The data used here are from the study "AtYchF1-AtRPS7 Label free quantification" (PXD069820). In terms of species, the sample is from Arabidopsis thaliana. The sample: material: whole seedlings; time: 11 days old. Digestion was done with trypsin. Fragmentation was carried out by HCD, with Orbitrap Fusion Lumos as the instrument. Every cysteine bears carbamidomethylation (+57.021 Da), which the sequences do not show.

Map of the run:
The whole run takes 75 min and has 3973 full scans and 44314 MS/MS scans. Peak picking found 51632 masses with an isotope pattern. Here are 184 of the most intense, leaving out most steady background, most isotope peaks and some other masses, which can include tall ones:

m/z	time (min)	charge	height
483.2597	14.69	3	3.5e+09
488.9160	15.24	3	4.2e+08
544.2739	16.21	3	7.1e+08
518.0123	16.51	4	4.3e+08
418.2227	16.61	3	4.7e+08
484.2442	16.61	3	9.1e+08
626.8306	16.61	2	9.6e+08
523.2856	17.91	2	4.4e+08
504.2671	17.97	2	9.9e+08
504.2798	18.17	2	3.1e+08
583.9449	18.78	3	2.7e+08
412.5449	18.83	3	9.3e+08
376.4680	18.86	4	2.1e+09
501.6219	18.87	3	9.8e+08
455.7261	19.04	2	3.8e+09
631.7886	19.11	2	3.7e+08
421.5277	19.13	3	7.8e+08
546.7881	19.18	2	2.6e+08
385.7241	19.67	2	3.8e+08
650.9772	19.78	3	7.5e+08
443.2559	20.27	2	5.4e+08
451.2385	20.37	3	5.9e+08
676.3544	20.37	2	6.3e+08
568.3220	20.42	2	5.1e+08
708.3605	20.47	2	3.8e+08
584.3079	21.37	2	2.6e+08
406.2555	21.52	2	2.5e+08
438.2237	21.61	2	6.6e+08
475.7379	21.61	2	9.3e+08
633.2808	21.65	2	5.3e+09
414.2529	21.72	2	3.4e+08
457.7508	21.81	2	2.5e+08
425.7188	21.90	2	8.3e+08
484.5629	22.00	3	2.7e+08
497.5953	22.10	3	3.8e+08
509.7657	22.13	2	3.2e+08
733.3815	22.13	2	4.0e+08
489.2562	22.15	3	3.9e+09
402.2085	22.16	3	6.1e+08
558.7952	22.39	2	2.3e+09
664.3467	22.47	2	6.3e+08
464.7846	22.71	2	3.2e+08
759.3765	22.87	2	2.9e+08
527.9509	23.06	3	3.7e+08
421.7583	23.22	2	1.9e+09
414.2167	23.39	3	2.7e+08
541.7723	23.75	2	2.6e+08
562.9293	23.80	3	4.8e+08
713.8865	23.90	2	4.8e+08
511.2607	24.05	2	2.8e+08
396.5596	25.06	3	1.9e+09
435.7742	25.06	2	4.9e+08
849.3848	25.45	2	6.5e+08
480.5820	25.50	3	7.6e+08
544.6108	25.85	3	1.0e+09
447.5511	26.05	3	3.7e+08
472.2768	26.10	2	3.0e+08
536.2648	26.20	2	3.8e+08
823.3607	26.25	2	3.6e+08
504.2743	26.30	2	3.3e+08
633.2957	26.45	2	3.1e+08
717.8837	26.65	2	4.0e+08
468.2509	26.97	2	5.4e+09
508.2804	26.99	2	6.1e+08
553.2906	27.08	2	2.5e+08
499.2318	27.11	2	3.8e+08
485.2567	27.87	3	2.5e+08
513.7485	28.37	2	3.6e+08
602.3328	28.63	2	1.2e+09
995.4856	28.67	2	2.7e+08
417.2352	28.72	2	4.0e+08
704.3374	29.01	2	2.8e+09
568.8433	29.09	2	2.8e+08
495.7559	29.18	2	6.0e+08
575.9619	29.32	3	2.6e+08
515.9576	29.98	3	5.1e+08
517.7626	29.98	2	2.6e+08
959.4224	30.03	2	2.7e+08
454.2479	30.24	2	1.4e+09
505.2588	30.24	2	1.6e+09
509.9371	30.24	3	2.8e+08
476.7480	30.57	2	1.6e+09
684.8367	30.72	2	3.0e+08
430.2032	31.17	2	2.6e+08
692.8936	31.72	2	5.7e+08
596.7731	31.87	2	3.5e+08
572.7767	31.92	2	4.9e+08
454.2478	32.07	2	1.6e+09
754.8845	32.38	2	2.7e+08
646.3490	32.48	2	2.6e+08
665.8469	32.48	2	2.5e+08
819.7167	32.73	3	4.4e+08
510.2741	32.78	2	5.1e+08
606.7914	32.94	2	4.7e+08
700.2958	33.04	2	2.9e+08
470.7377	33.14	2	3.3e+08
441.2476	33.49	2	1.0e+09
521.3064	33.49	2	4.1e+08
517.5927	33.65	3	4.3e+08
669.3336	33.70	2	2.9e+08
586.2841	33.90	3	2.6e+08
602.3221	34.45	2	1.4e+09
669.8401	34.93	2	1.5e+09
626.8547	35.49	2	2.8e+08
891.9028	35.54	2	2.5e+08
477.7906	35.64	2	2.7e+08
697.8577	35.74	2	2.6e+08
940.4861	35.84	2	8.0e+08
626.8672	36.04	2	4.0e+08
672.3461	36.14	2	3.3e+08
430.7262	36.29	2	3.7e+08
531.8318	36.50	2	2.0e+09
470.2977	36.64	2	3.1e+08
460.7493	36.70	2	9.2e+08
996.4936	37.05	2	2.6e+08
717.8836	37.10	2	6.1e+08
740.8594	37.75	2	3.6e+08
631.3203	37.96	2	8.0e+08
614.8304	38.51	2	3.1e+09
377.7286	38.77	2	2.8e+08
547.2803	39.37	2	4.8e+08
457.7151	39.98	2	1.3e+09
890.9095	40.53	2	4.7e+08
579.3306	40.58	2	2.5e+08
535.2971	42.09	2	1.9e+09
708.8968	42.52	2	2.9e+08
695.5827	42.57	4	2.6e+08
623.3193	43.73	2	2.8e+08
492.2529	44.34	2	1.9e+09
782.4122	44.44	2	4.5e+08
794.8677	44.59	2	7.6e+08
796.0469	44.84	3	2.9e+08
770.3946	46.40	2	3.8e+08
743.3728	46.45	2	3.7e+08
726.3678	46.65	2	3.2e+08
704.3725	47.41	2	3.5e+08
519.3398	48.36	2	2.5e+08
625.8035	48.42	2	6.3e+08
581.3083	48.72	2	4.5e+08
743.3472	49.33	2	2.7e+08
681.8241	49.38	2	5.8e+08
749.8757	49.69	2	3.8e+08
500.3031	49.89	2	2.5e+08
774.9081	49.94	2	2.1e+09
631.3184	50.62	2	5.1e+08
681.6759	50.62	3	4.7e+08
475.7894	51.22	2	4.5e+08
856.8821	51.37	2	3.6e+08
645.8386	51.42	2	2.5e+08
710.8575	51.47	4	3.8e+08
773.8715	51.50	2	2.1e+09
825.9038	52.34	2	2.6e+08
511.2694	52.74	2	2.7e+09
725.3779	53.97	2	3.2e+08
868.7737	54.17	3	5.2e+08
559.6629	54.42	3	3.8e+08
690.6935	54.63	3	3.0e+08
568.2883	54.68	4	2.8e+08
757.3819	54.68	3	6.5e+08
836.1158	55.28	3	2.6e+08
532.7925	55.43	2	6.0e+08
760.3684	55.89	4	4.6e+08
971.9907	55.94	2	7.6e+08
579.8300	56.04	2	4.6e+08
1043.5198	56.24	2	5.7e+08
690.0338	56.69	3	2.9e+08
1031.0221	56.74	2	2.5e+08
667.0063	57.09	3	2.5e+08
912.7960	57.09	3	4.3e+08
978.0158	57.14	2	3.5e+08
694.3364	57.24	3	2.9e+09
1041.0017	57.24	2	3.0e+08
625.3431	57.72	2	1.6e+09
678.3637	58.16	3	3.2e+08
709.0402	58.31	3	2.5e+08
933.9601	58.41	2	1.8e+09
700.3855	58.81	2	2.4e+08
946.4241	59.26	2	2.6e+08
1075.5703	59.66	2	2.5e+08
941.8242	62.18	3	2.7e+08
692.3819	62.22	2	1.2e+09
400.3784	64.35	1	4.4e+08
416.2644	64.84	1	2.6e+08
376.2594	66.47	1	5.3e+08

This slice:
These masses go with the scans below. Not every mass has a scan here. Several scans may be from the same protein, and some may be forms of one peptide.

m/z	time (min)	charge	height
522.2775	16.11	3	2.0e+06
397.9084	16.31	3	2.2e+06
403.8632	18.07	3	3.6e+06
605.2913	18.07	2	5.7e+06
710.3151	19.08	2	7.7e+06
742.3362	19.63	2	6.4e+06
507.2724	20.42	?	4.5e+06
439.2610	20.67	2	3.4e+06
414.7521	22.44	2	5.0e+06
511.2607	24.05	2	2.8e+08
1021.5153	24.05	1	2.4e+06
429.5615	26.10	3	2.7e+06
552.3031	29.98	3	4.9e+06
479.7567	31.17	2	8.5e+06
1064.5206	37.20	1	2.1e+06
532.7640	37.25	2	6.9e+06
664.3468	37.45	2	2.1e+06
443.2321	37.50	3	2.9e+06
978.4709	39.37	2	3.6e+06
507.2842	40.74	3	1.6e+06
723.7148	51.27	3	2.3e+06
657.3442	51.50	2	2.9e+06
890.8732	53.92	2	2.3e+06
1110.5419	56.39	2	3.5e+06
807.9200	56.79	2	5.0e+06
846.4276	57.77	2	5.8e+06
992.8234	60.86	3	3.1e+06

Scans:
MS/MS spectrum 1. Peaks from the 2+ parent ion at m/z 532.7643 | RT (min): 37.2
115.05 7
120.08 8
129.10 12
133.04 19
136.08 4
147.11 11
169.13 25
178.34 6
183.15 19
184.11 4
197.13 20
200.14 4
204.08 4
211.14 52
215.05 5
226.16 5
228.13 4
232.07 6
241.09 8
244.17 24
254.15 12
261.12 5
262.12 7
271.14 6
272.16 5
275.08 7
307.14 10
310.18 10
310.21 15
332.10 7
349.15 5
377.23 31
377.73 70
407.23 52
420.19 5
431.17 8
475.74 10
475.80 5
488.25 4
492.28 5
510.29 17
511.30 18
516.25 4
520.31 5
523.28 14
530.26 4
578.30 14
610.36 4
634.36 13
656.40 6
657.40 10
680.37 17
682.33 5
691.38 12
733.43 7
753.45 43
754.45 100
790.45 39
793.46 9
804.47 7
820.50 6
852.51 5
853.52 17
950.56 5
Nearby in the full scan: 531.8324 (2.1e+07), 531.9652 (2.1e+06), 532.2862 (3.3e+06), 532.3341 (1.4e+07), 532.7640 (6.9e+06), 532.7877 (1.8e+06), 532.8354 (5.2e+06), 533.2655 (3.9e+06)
Ion assignments: 115.05 [b1] | 129.10 [y1-H2O] | 133.04 [imm(C(cam))] | 136.08 [imm(Y)] | 147.11 [y1] | 275.08 [b2] | 310.18 [y2] | 332.10 [b3] | 407.23 [y3] | 431.17 [b4] | 475.74 [y8^2] | 520.31 [y4] | 634.36 [y5] | 733.43 [y6] | 790.45 [y7]
Leading candidate: [Carbamyl]-ACGVNIPYK (90%)
Source protein: Non-specific lipid-transfer protein 1 (LTP1, Q42589)

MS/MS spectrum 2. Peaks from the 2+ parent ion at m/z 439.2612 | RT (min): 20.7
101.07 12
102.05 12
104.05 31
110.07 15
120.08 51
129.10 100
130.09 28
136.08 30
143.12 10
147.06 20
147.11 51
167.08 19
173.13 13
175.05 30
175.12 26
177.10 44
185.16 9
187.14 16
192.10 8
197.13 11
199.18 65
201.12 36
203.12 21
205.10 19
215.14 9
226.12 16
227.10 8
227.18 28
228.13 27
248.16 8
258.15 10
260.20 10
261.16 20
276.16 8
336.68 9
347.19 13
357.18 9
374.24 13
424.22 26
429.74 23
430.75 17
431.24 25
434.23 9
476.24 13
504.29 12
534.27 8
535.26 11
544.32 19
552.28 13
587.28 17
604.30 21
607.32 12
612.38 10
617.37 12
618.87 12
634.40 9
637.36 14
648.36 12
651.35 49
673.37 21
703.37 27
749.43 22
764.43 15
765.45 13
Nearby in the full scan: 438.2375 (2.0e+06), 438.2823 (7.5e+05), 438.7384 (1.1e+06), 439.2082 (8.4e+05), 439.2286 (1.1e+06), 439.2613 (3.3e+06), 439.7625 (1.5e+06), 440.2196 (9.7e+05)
Ion assignments: 101.07 [imm(Q)] | 129.10 [y1-H2O] | 130.09 [y1-NH3] | 136.08 [imm(Y)] | 147.11 [y1] | 199.18 [a2] | 227.18 [b2] | 261.16 [y2] | 424.22 [y3] | 430.75 [precursor-NH3^2] | 534.27 [y4-H2O] | 535.26 [y4-NH3] | 552.28 [y4] | 617.37 [b5] | 651.35 [y5] | 764.43 [y6]
Leading candidate: LLVQYNK (90%)
Probably mixed in: KDFINLK/2 at m/z 439.26, with 260.20 [y2] | 374.24 [y3] | 504.29 [b4] | 634.40 [y5] | 749.43 [y6]

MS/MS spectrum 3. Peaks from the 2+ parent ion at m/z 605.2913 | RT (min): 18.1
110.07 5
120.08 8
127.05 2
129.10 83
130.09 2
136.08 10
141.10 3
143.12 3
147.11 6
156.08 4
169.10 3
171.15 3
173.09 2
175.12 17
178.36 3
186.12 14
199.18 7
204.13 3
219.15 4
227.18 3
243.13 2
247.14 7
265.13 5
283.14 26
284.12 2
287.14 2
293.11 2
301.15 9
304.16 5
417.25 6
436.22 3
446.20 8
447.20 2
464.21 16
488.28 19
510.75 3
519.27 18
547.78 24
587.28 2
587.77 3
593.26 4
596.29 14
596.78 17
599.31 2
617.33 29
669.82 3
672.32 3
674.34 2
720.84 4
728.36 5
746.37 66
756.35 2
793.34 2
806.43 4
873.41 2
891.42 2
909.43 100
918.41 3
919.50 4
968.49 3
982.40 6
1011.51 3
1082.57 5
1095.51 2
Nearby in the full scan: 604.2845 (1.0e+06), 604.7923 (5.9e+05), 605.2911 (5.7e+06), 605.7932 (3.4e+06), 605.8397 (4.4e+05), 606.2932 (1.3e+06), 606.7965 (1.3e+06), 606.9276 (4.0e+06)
Ion assignments: 120.08 [imm(F)] | 175.12 [y1] | 287.14 [y2-NH3] | 304.16 [y2] | 417.25 [y3] | 488.28 [y4] | 593.26 [b5] | 596.29 [precursor-H2O^2] | 596.78 [precursor-NH3^2] | 599.31 [y5-H2O] | 617.33 [y5] | 793.34 [b7]
Leading candidate: ETTFNEAIER (99%)
Source protein: Uncharacterized protein (AXX17_At1g38260, A0A178W6M6)

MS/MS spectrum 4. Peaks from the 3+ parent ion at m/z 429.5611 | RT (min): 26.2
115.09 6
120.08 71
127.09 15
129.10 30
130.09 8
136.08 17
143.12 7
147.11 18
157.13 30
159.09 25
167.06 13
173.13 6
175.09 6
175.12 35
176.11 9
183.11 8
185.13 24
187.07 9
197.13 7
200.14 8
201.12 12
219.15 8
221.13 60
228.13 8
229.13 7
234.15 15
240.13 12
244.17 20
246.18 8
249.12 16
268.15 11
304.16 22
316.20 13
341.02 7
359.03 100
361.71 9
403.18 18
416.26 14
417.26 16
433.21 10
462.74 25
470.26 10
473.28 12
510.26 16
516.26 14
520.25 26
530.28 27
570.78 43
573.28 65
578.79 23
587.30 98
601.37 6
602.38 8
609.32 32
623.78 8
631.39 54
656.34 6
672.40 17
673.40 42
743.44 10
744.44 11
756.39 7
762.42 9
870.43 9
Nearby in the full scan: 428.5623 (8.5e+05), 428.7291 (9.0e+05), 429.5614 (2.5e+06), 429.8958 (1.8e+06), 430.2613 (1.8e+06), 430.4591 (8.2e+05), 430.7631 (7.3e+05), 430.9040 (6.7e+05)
Ion assignments: 175.12 [y1] | 200.14 [a2] | 228.13 [b2] | 304.16 [y2] | 433.21 [y3] | 530.28 [y8^2] | 578.79 [y9-NH3^2] | 587.30 [y9^2]
Leading candidate: INLRDELEER (98%)
Source protein: Uncharacterized protein (Q8LD33)

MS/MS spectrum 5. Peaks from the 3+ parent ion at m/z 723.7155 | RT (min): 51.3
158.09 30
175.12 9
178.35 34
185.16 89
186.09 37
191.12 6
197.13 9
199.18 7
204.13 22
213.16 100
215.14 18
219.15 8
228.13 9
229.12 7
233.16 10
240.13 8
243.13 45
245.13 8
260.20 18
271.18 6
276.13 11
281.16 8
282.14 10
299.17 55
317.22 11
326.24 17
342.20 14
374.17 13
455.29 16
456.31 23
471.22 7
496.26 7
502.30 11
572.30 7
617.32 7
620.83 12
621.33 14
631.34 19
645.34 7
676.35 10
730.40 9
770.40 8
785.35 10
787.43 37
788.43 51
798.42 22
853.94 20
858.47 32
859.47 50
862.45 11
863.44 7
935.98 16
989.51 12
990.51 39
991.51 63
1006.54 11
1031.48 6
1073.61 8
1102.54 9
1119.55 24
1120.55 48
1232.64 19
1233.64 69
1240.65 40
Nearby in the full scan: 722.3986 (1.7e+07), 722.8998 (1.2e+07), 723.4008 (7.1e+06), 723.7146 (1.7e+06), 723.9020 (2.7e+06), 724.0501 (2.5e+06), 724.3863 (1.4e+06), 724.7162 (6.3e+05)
Ion assignments: 158.09 [a2] | 186.09 [b2] | 228.13 [int. GGL] | 260.20 [y2] | 271.18 [a3] | 281.16 [b3-H2O] | 282.14 [b3-NH3] | 299.17 [b3] | 456.31 [y4] | 572.30 [y9^2] | 620.83 [y10^2] | 621.33 [y10^2 13C] | 676.35 [y11-NH3^2] | 798.42 [y14^2] | 853.94 [y15-NH3^2] | 862.45 [y15^2] | 935.98 [y16^2] | 989.51 [y8-NH3] | 1006.54 [y8] | 1240.65 [y10]
Leading candidate: NALFQGGLQPHNYCLPVLK (99%)
Source protein: Dihydroorotase, mitochondrial (PYR4, O04904)
Probably mixed in: IVLEMAGVENALGK/2 at m/z 722.40, with 204.13 [y2] | 213.16 [b2] | 317.22 [y3] | 326.24 [b3] | 455.29 [b4] | 502.30 [y5] | 631.34 [y6] | 730.40 [y7] | 787.43 [y8] | 858.47 [y9]

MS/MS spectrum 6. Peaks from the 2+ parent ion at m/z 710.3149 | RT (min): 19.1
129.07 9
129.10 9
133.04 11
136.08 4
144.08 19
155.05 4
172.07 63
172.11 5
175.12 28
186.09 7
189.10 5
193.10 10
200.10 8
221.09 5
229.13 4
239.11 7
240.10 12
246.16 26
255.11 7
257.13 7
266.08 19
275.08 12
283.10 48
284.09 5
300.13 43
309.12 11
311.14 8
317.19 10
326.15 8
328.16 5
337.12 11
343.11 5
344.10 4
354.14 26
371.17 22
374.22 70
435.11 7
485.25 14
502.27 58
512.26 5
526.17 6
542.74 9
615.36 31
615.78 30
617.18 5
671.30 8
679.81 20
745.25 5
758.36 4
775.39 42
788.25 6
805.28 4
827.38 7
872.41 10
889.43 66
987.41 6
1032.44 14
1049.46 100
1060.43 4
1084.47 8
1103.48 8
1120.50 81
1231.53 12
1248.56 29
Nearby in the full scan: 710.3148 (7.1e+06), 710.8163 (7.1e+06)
Ion assignments: 129.07 [int. GA] | 133.04 [imm(C(cam))] | 144.08 [a1] | 172.07 [b1] | 172.11 [int. QA-CO] | 175.12 [y1] | 186.09 [int. QG] | 200.10 [int. QA] | 229.13 [y2-NH3] | 246.16 [y2] | 257.13 [int. QGA] | 275.08 [int. CN] | 283.10 [b2-NH3] | 300.13 [b2] | 317.19 [y3] | 328.16 [int. QGAA] | 354.14 [b3-NH3] | 371.17 [b3] | 374.22 [y4] | 435.11 [int. CNC] | 485.25 [y5-NH3] | 502.27 [y5] | 615.36 [y6] | 758.36 [y7-NH3] | 775.39 [y7] | 788.25 [b6-NH3] | 805.28 [b6] | 872.41 [y8-NH3] | 889.43 [y8] | 1032.44 [y9-NH3] | 1049.46 [y9] | 1103.48 [y10-NH3] | 1120.50 [y10] | 1231.53 [y11-NH3] | 1248.56 [y11]
Leading candidate: [Carbamyl]-QQACNCIQGAAR (90%)
Source protein: Non-specific lipid-transfer protein 1 (LTP1, Q42589)

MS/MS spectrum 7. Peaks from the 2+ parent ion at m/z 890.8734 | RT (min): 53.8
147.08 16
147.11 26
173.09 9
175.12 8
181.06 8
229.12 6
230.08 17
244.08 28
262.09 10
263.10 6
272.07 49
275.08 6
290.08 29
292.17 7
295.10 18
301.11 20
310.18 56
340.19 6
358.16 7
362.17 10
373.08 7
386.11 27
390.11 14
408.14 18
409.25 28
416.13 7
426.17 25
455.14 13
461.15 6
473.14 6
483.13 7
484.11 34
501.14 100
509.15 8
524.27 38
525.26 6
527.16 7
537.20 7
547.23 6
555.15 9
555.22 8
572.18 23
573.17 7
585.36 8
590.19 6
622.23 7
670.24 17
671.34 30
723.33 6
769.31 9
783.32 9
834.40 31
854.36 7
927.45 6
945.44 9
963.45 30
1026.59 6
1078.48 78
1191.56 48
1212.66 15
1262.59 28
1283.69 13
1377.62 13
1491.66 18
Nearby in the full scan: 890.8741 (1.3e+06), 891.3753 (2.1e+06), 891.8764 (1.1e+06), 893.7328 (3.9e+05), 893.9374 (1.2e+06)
Ion assignments: 147.11 [y1] | 229.12 [int. LD] | 230.08 [int. ND] | 262.09 [a2] | 263.10 [int. FD] | 272.07 [b2-H2O] | 275.08 [int. CN] | 290.08 [b2] | 292.17 [y2-H2O] | 301.11 [int. NDA] | 310.18 [y2] | 358.16 [int. LDE] | 362.17 [int. FDV] | 386.11 [b3-H2O] | 390.11 [int. CND] | 408.14 [int. DEY] | 409.25 [y3] | 426.17 [int. YFD] | 461.15 [int. CNDA] | 501.14 [b4-H2O] | 524.27 [y4] | 572.18 [b5-H2O] | 590.19 [b5] | 671.34 [y5] | 834.40 [y6] | 945.44 [y7-H2O] | 963.45 [y7] | 1078.48 [y8] | 1191.56 [y9] | 1262.59 [y10] | 1377.62 [y11] | 1491.66 [y12]
Leading candidate: ECNDALDEYFDVYK (99%)
Source protein: Serine carboxypeptidase-like 34 (SCPL34, Q0WPR4)

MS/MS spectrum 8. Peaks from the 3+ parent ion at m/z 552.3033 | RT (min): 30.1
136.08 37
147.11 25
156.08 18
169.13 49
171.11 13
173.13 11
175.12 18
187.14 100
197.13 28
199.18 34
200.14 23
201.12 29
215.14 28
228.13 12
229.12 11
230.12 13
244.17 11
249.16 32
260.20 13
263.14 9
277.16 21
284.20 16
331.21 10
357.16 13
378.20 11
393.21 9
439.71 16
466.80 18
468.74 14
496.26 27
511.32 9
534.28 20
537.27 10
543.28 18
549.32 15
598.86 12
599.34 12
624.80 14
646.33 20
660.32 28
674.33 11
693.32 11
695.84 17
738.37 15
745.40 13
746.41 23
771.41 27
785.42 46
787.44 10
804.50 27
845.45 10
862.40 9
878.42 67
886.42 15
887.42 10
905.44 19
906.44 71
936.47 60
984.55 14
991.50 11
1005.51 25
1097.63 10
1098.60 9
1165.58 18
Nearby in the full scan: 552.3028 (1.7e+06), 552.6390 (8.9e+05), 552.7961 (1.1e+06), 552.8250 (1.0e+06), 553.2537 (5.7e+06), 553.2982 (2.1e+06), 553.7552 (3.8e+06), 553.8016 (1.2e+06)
Ion assignments: 171.11 [b2] | 175.12 [y1] | 331.21 [y3] | 393.21 [y7^2] | 549.32 [y10^2] | 598.86 [y11^2] | 771.41 [y14^2] | 785.42 [y7] | 984.55 [y9] | 1097.63 [y10]
Leading candidate: LGCQVIAKPELDGVR (90%)
Source protein: Adrenodoxin-like protein 2, mitochondrial (MFDX2, Q8S904)

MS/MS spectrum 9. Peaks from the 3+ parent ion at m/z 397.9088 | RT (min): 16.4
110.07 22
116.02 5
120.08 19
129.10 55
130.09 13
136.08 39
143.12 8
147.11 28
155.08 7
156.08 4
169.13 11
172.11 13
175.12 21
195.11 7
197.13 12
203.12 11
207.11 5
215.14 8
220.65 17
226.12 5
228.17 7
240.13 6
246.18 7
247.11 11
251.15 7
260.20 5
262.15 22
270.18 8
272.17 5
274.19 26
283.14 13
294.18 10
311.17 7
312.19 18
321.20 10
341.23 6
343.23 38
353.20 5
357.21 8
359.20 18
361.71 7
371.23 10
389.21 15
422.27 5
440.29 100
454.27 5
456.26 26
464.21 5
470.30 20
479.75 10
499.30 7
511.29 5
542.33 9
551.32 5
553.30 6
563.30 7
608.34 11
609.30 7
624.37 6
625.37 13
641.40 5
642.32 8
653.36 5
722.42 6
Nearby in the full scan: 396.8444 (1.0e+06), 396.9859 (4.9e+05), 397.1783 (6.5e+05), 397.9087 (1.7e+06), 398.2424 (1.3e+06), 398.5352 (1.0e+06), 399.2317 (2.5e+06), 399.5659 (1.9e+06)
Ion assignments: 129.10 [y1-H2O] | 130.09 [y1-NH3] | 147.11 [y1] | 220.65 [y4^2] | 228.17 [b2] | 246.18 [y2] | 283.14 [int. PGQ] | 294.18 [int. PPV] | 343.23 [y3] | 357.21 [b3] | 361.71 [y7^2] | 371.23 [int. KEL] | 422.27 [y4-H2O] | 440.29 [y4] | 470.30 [b4] | 551.32 [y5-NH3] | 608.34 [y6-NH3] | 624.37 [b6] | 625.37 [y6] | 722.42 [y7]
Leading candidate: VKELPGQPPVK (99%)
Source protein: Serine carboxypeptidase-like 34 (SCPL34, Q0WPR4)

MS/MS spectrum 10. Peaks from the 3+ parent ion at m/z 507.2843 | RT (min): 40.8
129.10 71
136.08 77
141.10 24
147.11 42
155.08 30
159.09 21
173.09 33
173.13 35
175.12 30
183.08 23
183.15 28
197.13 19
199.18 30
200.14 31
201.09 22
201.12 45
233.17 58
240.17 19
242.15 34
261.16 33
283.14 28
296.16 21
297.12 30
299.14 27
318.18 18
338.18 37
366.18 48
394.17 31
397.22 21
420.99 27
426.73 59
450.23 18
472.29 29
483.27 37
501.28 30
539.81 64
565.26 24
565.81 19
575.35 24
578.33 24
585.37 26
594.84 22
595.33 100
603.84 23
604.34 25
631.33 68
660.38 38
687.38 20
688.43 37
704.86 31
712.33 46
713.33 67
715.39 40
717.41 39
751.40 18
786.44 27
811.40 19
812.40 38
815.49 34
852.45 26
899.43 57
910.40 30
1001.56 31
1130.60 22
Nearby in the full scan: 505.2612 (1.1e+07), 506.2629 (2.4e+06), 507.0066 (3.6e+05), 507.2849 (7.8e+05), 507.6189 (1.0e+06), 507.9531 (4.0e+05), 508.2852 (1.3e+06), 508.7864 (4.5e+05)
Ion assignments: 129.10 [y1-H2O] | 147.11 [y1] | 173.09 [a2] | 183.08 [b2-H2O] | 201.09 [b2] | 261.16 [y2] | 296.16 [b3-H2O] | 318.18 [y3] | 426.73 [y7^2] | 483.27 [y8^2] | 501.28 [precursor-H2O^3] | 539.81 [y9^2] | 578.33 [y5] | 595.33 [y10-NH3^2] | 603.84 [y10^2] | 604.34 [y10^2 13C] | 660.38 [y11^2] | 715.39 [y6] | 852.45 [y7]
Leading candidate: EALQLIHHFLGNK (99%)
Source protein: Serine carboxypeptidase-like 34 (SCPL34, Q0WPR4)

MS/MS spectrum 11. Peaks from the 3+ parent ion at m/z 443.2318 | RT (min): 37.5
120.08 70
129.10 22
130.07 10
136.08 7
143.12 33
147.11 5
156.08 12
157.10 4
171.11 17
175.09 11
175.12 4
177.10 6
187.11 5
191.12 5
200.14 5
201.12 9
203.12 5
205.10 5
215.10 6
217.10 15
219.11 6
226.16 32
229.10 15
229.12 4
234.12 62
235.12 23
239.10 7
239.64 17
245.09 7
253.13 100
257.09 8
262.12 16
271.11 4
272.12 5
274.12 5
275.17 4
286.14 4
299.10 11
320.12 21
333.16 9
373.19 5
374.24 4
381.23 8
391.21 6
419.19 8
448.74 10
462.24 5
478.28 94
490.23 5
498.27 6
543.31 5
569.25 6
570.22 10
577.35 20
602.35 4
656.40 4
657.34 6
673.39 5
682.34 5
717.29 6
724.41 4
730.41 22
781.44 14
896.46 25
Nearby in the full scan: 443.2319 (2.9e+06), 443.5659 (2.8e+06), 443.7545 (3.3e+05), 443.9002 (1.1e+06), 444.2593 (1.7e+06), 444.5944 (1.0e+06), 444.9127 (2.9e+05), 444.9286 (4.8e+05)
Ion assignments: 120.08 [imm(F)] | 143.12 [int. AV-CO] | 156.08 [y1] | 171.11 [int. AV] | 177.10 [int. GF-CO] | 187.11 [int. VD-CO] | 191.12 [y3^2] | 205.10 [int. GF] | 215.10 [int. VD] | 219.11 [int. FA] | 226.16 [int. PK] | 234.12 [a2] | 235.12 [y2-H2O] | 239.64 [y4^2] | 245.09 [b2-NH3] | 253.13 [y2] | 262.12 [b2] | 272.12 [int. VDG] | 286.14 [int. AVD] | 320.12 [int. DGF] | 333.16 [b3] | 381.23 [y3] | 419.19 [int. VDGF] | 448.74 [y8^2] | 478.28 [y4] | 498.27 [y9^2] | 577.35 [y5] | 724.41 [y6] | 781.44 [y7] | 896.46 [y8]
Leading candidate: NFAVDGFVPKPH (99%)
Source protein: Adrenodoxin-like protein 2, mitochondrial (MFDX2, Q8S904) (or a close relative)

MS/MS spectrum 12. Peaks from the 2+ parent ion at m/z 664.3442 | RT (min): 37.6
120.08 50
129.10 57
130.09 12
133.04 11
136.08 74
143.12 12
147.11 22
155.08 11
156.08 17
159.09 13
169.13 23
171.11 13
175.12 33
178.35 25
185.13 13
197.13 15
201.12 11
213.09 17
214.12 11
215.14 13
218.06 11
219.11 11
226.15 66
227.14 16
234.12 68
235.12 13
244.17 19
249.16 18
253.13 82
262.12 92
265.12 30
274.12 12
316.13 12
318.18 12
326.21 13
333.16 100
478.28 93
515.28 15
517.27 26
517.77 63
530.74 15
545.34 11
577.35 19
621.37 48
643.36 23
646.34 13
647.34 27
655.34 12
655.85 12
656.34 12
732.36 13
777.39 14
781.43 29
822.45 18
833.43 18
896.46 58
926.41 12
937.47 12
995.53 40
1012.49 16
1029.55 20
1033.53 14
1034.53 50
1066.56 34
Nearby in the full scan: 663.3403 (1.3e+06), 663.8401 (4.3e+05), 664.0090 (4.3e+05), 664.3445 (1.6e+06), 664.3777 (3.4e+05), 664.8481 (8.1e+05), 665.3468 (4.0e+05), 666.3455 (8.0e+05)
Same neutral mass as scan 11, in a different charge state and at about the same time. The peaks in common include scan 11's b2, b3, y1, y2, y4, y5, y7 and y8.
Ion assignments: 120.08 [imm(F)] | 156.08 [y1] | 234.12 [a2] | 235.12 [y2-H2O] | 253.13 [y2] | 262.12 [b2] | 316.13 [b3-NH3] | 318.18 [int. FAV] | 333.16 [b3] | 478.28 [y4] | 577.35 [y5] | 655.34 [precursor-H2O^2] | 655.85 [precursor-H2O^2 13C] | 781.43 [y7] | 896.46 [y8] | 995.53 [y9] | 1066.56 [y10]
Leading candidate: NFAVDGFVPKPH (99%)
Source protein: Adrenodoxin-like protein 2, mitochondrial (MFDX2, Q8S904) (or a close relative)

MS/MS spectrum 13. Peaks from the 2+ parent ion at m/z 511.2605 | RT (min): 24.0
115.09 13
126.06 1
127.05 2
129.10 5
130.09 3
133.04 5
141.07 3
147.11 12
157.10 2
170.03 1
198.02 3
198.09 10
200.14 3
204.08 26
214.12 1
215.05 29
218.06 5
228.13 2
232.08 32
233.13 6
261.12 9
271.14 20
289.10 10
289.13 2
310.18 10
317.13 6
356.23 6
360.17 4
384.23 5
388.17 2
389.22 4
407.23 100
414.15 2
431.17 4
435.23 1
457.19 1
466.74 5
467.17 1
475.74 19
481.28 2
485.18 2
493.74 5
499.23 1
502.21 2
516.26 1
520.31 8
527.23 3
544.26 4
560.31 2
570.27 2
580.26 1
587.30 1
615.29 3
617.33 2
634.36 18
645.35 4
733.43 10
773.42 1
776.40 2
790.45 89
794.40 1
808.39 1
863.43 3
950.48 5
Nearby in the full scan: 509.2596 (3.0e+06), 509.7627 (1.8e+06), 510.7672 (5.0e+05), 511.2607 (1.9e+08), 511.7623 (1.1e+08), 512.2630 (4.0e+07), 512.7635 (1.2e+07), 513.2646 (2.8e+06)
Against scan 1, this peptide measures about 43.01 Da lighter. Recurring here: scan 1's y1, y2, y3, y4, y5, y6, y7 and y8^2. Shifted by that mass: that scan's b2 to 232.08, b3 to 289.10, b4 to 388.17.
Ion assignments: 129.10 [y1-H2O] | 130.09 [y1-NH3] | 133.04 [imm(C(cam))] | 147.11 [y1] | 157.10 [int. GV] | 200.14 [int. NI-CO] | 204.08 [a2] | 214.12 [int. VN] | 218.06 [int. CG] | 228.13 [int. NI] | 232.08 [b2] | 233.13 [int. PY-CO] | 261.12 [int. PY] | 271.14 [int. GVN] | 289.10 [b3] | 310.18 [y2] | 317.13 [int. CGV] | 360.17 [a4] | 384.23 [int. GVNI] | 388.17 [b4] | 389.22 [y3-H2O] | 407.23 [y3] | 431.17 [int. CGVN] | 475.74 [y8^2] | 485.18 [b5-NH3] | 502.21 [b5] | 520.31 [y4] | 587.30 [a6] | 615.29 [b6] | 617.33 [y5-NH3] | 634.36 [y5] | 733.43 [y6] | 773.42 [y7-NH3] | 790.45 [y7] | 950.48 [y8]
Leading candidate: ACGVNIPYK (99%)
Source protein: Non-specific lipid-transfer protein 1 (LTP1, Q42589)

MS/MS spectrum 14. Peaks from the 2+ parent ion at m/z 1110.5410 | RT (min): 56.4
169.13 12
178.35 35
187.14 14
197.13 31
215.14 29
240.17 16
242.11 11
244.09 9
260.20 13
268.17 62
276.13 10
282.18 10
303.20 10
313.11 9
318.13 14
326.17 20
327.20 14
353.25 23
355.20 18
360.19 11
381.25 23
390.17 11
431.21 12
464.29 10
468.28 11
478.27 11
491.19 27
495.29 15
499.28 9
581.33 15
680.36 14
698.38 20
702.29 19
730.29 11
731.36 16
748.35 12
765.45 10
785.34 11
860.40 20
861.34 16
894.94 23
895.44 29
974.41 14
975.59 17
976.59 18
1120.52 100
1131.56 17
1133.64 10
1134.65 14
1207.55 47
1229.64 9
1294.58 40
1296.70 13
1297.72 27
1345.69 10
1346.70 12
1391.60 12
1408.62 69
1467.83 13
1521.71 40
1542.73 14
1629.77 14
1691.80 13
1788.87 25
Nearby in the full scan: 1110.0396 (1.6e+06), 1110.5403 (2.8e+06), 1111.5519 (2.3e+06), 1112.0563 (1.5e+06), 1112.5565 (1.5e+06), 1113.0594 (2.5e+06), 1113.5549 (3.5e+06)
Ion assignments: 581.33 [y5] | 765.45 [y7] | 975.59 [y9] | 976.59 [y9 13C] | 1133.64 [y11] | 1134.65 [y11 13C] | 1296.70 [y12]
Leading candidate: ESSCGCAGIYSAPIALSLYAK with an M+2 precursor (50%)
Source protein: Dihydroorotase, mitochondrial (PYR4, O04904), if the peptide is right

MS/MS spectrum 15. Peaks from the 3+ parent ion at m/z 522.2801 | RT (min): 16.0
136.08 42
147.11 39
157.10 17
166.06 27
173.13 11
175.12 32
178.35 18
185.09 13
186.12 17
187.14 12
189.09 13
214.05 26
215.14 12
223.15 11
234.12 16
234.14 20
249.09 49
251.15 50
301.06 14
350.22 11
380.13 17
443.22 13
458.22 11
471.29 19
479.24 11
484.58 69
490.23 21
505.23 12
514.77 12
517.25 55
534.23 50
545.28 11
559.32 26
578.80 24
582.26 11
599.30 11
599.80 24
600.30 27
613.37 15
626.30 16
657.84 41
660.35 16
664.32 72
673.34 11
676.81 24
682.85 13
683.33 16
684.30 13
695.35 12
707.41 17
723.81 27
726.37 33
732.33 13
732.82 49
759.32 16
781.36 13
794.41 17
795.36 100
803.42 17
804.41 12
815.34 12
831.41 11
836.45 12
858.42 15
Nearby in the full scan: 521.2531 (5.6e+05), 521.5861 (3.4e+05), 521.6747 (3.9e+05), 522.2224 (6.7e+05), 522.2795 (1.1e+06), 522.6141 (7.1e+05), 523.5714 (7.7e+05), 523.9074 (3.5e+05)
Ion assignments: 136.08 [imm(Y)] | 147.11 [y1] | 223.15 [a2] | 251.15 [b2] | 350.22 [b3] | 458.22 [b9^2] | 484.58 [y13^3] | 514.77 [b10^2] | 578.80 [b11^2] | 599.30 [y11-H2O^2] | 599.80 [y11-NH3^2] | 600.30 [y11-NH3^2 13C] | 657.84 [y12^2] | 707.41 [y6] | 726.37 [y13^2] | 836.45 [y7] | 858.42 [b8]
Leading candidate: IHVQGGHEGIQYVK (99%)
Source protein: Jacalin-related lectin 4 (JAL4, Q9LQ31)

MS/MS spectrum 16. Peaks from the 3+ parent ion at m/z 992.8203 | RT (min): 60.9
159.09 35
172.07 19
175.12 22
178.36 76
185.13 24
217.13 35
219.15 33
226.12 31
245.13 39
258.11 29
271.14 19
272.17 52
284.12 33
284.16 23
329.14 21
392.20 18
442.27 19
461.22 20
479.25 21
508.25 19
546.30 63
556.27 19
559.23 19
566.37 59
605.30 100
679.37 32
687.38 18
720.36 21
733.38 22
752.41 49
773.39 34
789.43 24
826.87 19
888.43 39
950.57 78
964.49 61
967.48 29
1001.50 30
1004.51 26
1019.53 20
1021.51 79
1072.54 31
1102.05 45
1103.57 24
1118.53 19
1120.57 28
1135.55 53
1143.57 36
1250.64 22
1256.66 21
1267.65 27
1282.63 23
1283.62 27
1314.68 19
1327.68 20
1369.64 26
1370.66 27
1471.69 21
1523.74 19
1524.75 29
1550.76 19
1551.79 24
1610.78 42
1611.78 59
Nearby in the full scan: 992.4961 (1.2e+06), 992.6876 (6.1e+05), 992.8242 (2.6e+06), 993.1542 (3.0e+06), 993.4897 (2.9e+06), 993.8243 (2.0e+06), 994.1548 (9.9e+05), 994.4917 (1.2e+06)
Ion assignments: 175.12 [y1] | 219.15 [a2] | 258.11 [int. EAG] | 272.17 [y2] | 329.14 [int. EAGA] | 442.27 [y4] | 752.41 [y6] | 964.49 [y8] | 1021.51 [y9] | 1118.53 [y10-NH3] | 1135.55 [y10] | 1282.63 [y11] | 1283.62 [y11 13C] | 1369.64 [y12]
Leading candidate: VFDEAGALDKLEAFTSFNGPDFYGLPR (90%)
Source protein: Dihydroorotase, mitochondrial (PYR4, O04904)

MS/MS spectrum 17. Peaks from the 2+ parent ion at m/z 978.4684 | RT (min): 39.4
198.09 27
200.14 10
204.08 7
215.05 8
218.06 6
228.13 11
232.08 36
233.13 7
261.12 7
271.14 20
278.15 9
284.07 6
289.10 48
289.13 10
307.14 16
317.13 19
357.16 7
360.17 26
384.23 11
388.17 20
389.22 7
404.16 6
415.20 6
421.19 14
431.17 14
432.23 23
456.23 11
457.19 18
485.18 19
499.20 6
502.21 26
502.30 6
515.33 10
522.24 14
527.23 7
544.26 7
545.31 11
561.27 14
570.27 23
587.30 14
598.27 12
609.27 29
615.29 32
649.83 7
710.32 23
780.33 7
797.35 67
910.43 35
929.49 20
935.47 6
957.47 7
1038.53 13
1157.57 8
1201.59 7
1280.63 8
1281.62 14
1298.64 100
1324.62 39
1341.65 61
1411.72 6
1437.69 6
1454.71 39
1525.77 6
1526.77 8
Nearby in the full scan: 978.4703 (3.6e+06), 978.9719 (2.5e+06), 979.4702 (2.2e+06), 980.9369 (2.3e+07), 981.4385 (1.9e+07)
Ion assignments: no ion series assigned
Leading candidate: no reliable match

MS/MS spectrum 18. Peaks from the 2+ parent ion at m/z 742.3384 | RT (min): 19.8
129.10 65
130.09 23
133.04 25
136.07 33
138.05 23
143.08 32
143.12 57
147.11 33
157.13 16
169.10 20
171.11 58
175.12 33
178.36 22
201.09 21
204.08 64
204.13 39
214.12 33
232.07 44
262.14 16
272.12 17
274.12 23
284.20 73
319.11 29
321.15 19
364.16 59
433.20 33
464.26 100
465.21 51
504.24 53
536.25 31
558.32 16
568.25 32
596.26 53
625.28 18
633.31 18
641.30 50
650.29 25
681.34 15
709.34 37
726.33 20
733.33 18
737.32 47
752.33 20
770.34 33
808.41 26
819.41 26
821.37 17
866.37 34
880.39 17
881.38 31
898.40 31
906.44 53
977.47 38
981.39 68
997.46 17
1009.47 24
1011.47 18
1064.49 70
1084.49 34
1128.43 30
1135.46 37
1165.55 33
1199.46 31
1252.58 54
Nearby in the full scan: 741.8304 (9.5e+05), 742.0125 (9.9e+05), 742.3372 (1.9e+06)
Ion assignments: 133.04 [a1] | 175.12 [y1] | 204.08 [a2] | 232.07 [b2] | 319.11 [b3] | 633.31 [y5] | 819.41 [y7] | 906.44 [y8] | 977.47 [y9] | 1165.55 [y11] | 1252.58 [y12]
Leading candidate: CASTSASSVNGWTR (90%)
Source protein: Glucose-6-phosphate 1-dehydrogenase 2, chloroplastic (G6PD2, Q9FY99)
Probably mixed in: GILAM[Oxidation]DESNATCGK/2 at m/z 741.83, with 147.11 [y1] | 171.11 [b2] | 204.13 [y2] | 284.20 [b3] | 364.16 [y3] | 465.21 [y4] | 536.25 [y5] | 650.29 [y6] | 737.32 [y7] | 866.37 [y8] | 981.39 [y9] | 1199.46 [y11]

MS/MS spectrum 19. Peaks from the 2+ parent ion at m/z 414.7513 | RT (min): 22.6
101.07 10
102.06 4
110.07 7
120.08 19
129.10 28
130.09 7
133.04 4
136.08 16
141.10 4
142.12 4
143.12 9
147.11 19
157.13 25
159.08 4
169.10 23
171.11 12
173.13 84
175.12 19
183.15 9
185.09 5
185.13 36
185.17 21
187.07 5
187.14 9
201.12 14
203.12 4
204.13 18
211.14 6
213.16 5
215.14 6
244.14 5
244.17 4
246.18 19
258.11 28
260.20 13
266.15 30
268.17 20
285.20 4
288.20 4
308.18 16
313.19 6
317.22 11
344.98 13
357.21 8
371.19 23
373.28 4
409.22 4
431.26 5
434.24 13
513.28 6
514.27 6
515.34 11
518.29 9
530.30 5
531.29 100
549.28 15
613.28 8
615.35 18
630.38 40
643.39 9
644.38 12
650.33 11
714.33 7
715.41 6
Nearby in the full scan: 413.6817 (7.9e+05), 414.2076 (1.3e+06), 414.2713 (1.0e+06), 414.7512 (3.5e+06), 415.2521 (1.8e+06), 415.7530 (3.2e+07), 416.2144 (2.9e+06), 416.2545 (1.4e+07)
Ion assignments: 157.13 [a2] | 175.12 [y1] | 185.13 [b2] | 266.15 [y5^2] | 434.24 [y4] | 513.28 [y5-H2O] | 514.27 [y5-NH3] | 531.29 [y5] | 644.38 [y6] | 715.41 [y7]
Leading candidate: LAIPSATR (90%)
Source protein: Adrenodoxin-like protein 2, mitochondrial (MFDX2, Q8S904) (or a close relative)

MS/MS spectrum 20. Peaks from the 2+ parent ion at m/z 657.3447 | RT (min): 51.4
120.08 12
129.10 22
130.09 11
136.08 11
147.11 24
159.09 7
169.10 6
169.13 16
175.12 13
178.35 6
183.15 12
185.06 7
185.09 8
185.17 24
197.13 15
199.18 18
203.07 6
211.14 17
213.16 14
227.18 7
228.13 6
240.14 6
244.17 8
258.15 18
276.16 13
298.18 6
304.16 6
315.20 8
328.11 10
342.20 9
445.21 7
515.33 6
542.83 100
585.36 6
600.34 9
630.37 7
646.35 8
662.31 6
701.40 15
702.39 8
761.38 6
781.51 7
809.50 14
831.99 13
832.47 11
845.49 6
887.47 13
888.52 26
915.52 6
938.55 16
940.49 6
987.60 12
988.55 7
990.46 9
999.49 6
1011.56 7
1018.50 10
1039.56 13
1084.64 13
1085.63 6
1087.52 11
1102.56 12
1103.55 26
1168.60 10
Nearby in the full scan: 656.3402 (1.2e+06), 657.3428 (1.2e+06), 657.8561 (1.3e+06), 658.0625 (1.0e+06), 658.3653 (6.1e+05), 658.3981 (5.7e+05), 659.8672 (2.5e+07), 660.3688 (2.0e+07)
Ion assignments: 129.10 [y1-H2O] | 130.09 [y1-NH3] | 136.08 [imm(Y)] | 147.11 [y1] | 199.18 [a2] | 227.18 [b2] | 244.17 [y2] | 298.18 [y3-NH3] | 315.20 [y3] | 342.20 [b3] | 999.49 [b8] | 1087.52 [y9]
Leading candidate: ILDMYSLYAPK (99%)
Source protein: Serine carboxypeptidase-like 34 (SCPL34, Q0WPR4)

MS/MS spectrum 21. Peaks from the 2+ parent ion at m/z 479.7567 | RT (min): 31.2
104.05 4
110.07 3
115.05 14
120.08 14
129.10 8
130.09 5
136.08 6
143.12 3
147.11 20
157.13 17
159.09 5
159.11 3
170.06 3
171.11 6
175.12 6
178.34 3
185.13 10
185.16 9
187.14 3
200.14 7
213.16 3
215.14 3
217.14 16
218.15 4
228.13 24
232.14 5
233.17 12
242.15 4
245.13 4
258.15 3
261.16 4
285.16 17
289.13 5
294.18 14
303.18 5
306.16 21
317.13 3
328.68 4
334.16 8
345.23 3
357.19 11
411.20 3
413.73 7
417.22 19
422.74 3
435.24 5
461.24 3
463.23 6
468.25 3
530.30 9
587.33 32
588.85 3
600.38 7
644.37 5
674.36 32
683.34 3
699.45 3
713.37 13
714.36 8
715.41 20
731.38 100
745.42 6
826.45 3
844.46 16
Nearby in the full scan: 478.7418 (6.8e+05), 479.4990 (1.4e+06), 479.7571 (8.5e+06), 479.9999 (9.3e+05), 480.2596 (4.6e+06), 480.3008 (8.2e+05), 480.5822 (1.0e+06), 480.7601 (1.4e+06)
Ion assignments: 115.05 [b1] | 143.12 [int. LG-CO] | 171.11 [int. LG] | 175.12 [y1] | 200.14 [a2] | 228.13 [b2] | 232.14 [y2] | 258.15 [int. LGS] | 285.16 [b3] | 303.18 [y3] | 328.68 [y7-H2O^2] | 357.19 [y8-H2O^2] | 411.20 [b5-H2O] | 413.73 [y9-H2O^2] | 417.22 [y4] | 422.74 [y9^2] | 530.30 [y5] | 587.33 [y6] | 674.36 [y7] | 713.37 [y8-H2O] | 731.38 [y8] | 826.45 [y9-H2O] | 844.46 [y9]
Leading candidate: [Carbamyl]-ALGSGLNAGR (80%)
Source protein: Non-specific lipid-transfer protein 1 (LTP1, Q42589), if the peptide is right

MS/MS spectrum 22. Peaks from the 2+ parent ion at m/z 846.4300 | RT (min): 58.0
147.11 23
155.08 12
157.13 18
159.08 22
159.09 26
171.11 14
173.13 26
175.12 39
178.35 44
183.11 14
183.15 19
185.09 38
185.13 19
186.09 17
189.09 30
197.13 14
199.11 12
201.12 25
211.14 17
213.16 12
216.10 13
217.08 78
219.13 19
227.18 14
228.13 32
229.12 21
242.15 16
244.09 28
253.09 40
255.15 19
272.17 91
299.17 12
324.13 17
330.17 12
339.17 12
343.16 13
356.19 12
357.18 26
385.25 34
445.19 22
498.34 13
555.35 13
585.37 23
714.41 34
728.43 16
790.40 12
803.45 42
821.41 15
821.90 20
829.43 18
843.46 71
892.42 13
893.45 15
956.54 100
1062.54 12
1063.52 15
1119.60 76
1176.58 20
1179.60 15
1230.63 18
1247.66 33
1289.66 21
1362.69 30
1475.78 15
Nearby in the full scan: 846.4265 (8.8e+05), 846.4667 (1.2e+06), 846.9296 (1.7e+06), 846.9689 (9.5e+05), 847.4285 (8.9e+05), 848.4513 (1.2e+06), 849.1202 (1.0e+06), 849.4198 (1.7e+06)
Ion assignments: 173.13 [int. SL-CO] | 175.12 [y1] | 183.11 [int. SL-H2O] | 183.15 [int. IP-CO] | 189.09 [a2] | 201.12 [int. SL] | 211.14 [int. IP] | 216.10 [int. DQ-CO] | 217.08 [b2] | 227.18 [int. LI] | 229.12 [int. LD] | 244.09 [int. DQ] | 255.15 [y2-NH3] | 272.17 [y2] | 330.17 [b3] | 357.18 [int. LDQ] | 385.25 [y3] | 445.19 [b4] | 498.34 [y4] | 585.37 [y5] | 714.41 [y6] | 843.46 [y7] | 956.54 [y8] | 1119.60 [y9] | 1230.63 [y10-NH3] | 1247.66 [y10] | 1362.69 [y11] | 1475.78 [y12]
Leading candidate: SELDQYLEESLIPR (90%)

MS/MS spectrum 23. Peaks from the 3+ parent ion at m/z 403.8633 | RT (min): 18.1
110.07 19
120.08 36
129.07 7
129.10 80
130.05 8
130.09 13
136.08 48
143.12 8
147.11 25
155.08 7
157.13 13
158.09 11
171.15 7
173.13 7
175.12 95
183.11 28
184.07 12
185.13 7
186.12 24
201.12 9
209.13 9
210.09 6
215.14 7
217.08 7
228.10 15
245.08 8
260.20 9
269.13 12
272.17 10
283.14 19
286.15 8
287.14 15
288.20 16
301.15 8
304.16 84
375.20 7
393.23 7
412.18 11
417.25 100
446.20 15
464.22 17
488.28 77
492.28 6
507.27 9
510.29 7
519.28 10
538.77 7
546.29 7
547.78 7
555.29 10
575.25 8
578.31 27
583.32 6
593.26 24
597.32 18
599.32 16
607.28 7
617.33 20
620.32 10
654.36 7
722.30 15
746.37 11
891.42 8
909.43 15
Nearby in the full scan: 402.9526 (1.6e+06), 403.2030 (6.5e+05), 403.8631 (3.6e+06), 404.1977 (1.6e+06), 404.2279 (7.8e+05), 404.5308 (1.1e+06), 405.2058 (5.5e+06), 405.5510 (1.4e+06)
Same neutral mass as scan 3, at another charge and at about the same time. Recurring here: that scan's b5, y1, y2, y3, y4 and y5.
Ion assignments: 120.08 [imm(F)] | 157.13 [int. AI-CO] | 158.09 [y1-NH3] | 175.12 [y1] | 185.13 [int. AI] | 209.13 [y3^2] | 286.15 [y2-H2O] | 287.14 [y2-NH3] | 304.16 [y2] | 417.25 [y3] | 464.22 [int. TTFN] | 488.28 [y4] | 575.25 [b5-H2O] | 593.26 [b5] | 599.32 [y5-H2O] | 617.33 [y5] | 722.30 [b6]
Leading candidate: ETTFNEAIER (99%)
Source protein: Uncharacterized protein (AXX17_At1g38260, A0A178W6M6)

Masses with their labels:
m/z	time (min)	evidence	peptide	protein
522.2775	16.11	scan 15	IHVQGGHEGIQYVK	JAL4
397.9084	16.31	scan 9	VKELPGQPPVK	SCPL34
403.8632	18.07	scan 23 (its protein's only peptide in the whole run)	ETTFNEAIER	Uncharacterized protein (A0A178W6M6) (rests on one peptide)
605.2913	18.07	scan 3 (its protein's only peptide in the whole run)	ETTFNEAIER	Uncharacterized protein (A0A178W6M6) (rests on one peptide)
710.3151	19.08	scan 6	[Carbamyl]-QQACNCIQGAAR	LTP1
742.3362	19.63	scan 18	CASTSASSVNGWTR	G6PD2
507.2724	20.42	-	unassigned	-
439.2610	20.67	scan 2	LLVQYNK	-
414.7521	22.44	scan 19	LAIPSATR	MFDX2 (or a close relative)
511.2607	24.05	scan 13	ACGVNIPYK	LTP1
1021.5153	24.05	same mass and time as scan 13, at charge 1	ACGVNIPYK	LTP1
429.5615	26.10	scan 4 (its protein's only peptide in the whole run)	INLRDELEER	Uncharacterized protein (Q8LD33) (rests on one peptide)
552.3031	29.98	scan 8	LGCQVIAKPELDGVR	MFDX2
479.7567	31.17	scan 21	[Carbamyl]-ALGSGLNAGR (uncertain)	LTP1, if the peptide is right
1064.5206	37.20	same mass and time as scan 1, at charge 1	[Carbamyl]-ACGVNIPYK	LTP1
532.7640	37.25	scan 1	[Carbamyl]-ACGVNIPYK	LTP1
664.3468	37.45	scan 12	NFAVDGFVPKPH	MFDX2 (or a close relative)
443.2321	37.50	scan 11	NFAVDGFVPKPH	MFDX2 (or a close relative)
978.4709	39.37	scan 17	unassigned	-
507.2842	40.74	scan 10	EALQLIHHFLGNK	SCPL34
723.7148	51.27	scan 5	NALFQGGLQPHNYCLPVLK	PYR4
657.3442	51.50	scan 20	ILDMYSLYAPK	SCPL34
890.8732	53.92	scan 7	ECNDALDEYFDVYK	SCPL34
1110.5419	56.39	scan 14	ESSCGCAGIYSAPIALSLYAK with an M+2 precursor (only a guess)	PYR4, if the peptide is right
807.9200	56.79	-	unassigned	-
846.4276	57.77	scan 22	SELDQYLEESLIPR	-
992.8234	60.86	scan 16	VFDEAGALDKLEAFTSFNGPDFYGLPR	PYR4

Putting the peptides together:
- Scans 1, 6 and 13: 2 peptides of Non-specific lipid-transfer protein 1 (LTP1, Q42589). These scans cover residues 71-82 and 99-107 of its 118 residues. Scan 21 may belong here too.
- Scans 5 and 16: 2 peptides of Dihydroorotase, mitochondrial (PYR4, O04904). These scans cover residues 238-256 and 311-337 of its 377 residues. Scan 14 may belong here too.
- Scans 7, 9, 10 and 20: 4 peptides of Serine carboxypeptidase-like 34 (SCPL34, Q0WPR4). These scans cover residues 52-62, 279-303 and 480-492 of its 499 residues.
- Scans 8, 11, 12 and 19: 3 peptides of Adrenodoxin-like protein 2, mitochondrial (MFDX2, Q8S904). These scans cover residues 163-197 of its 197 residues. 2 of the peptides could also come from a close relative.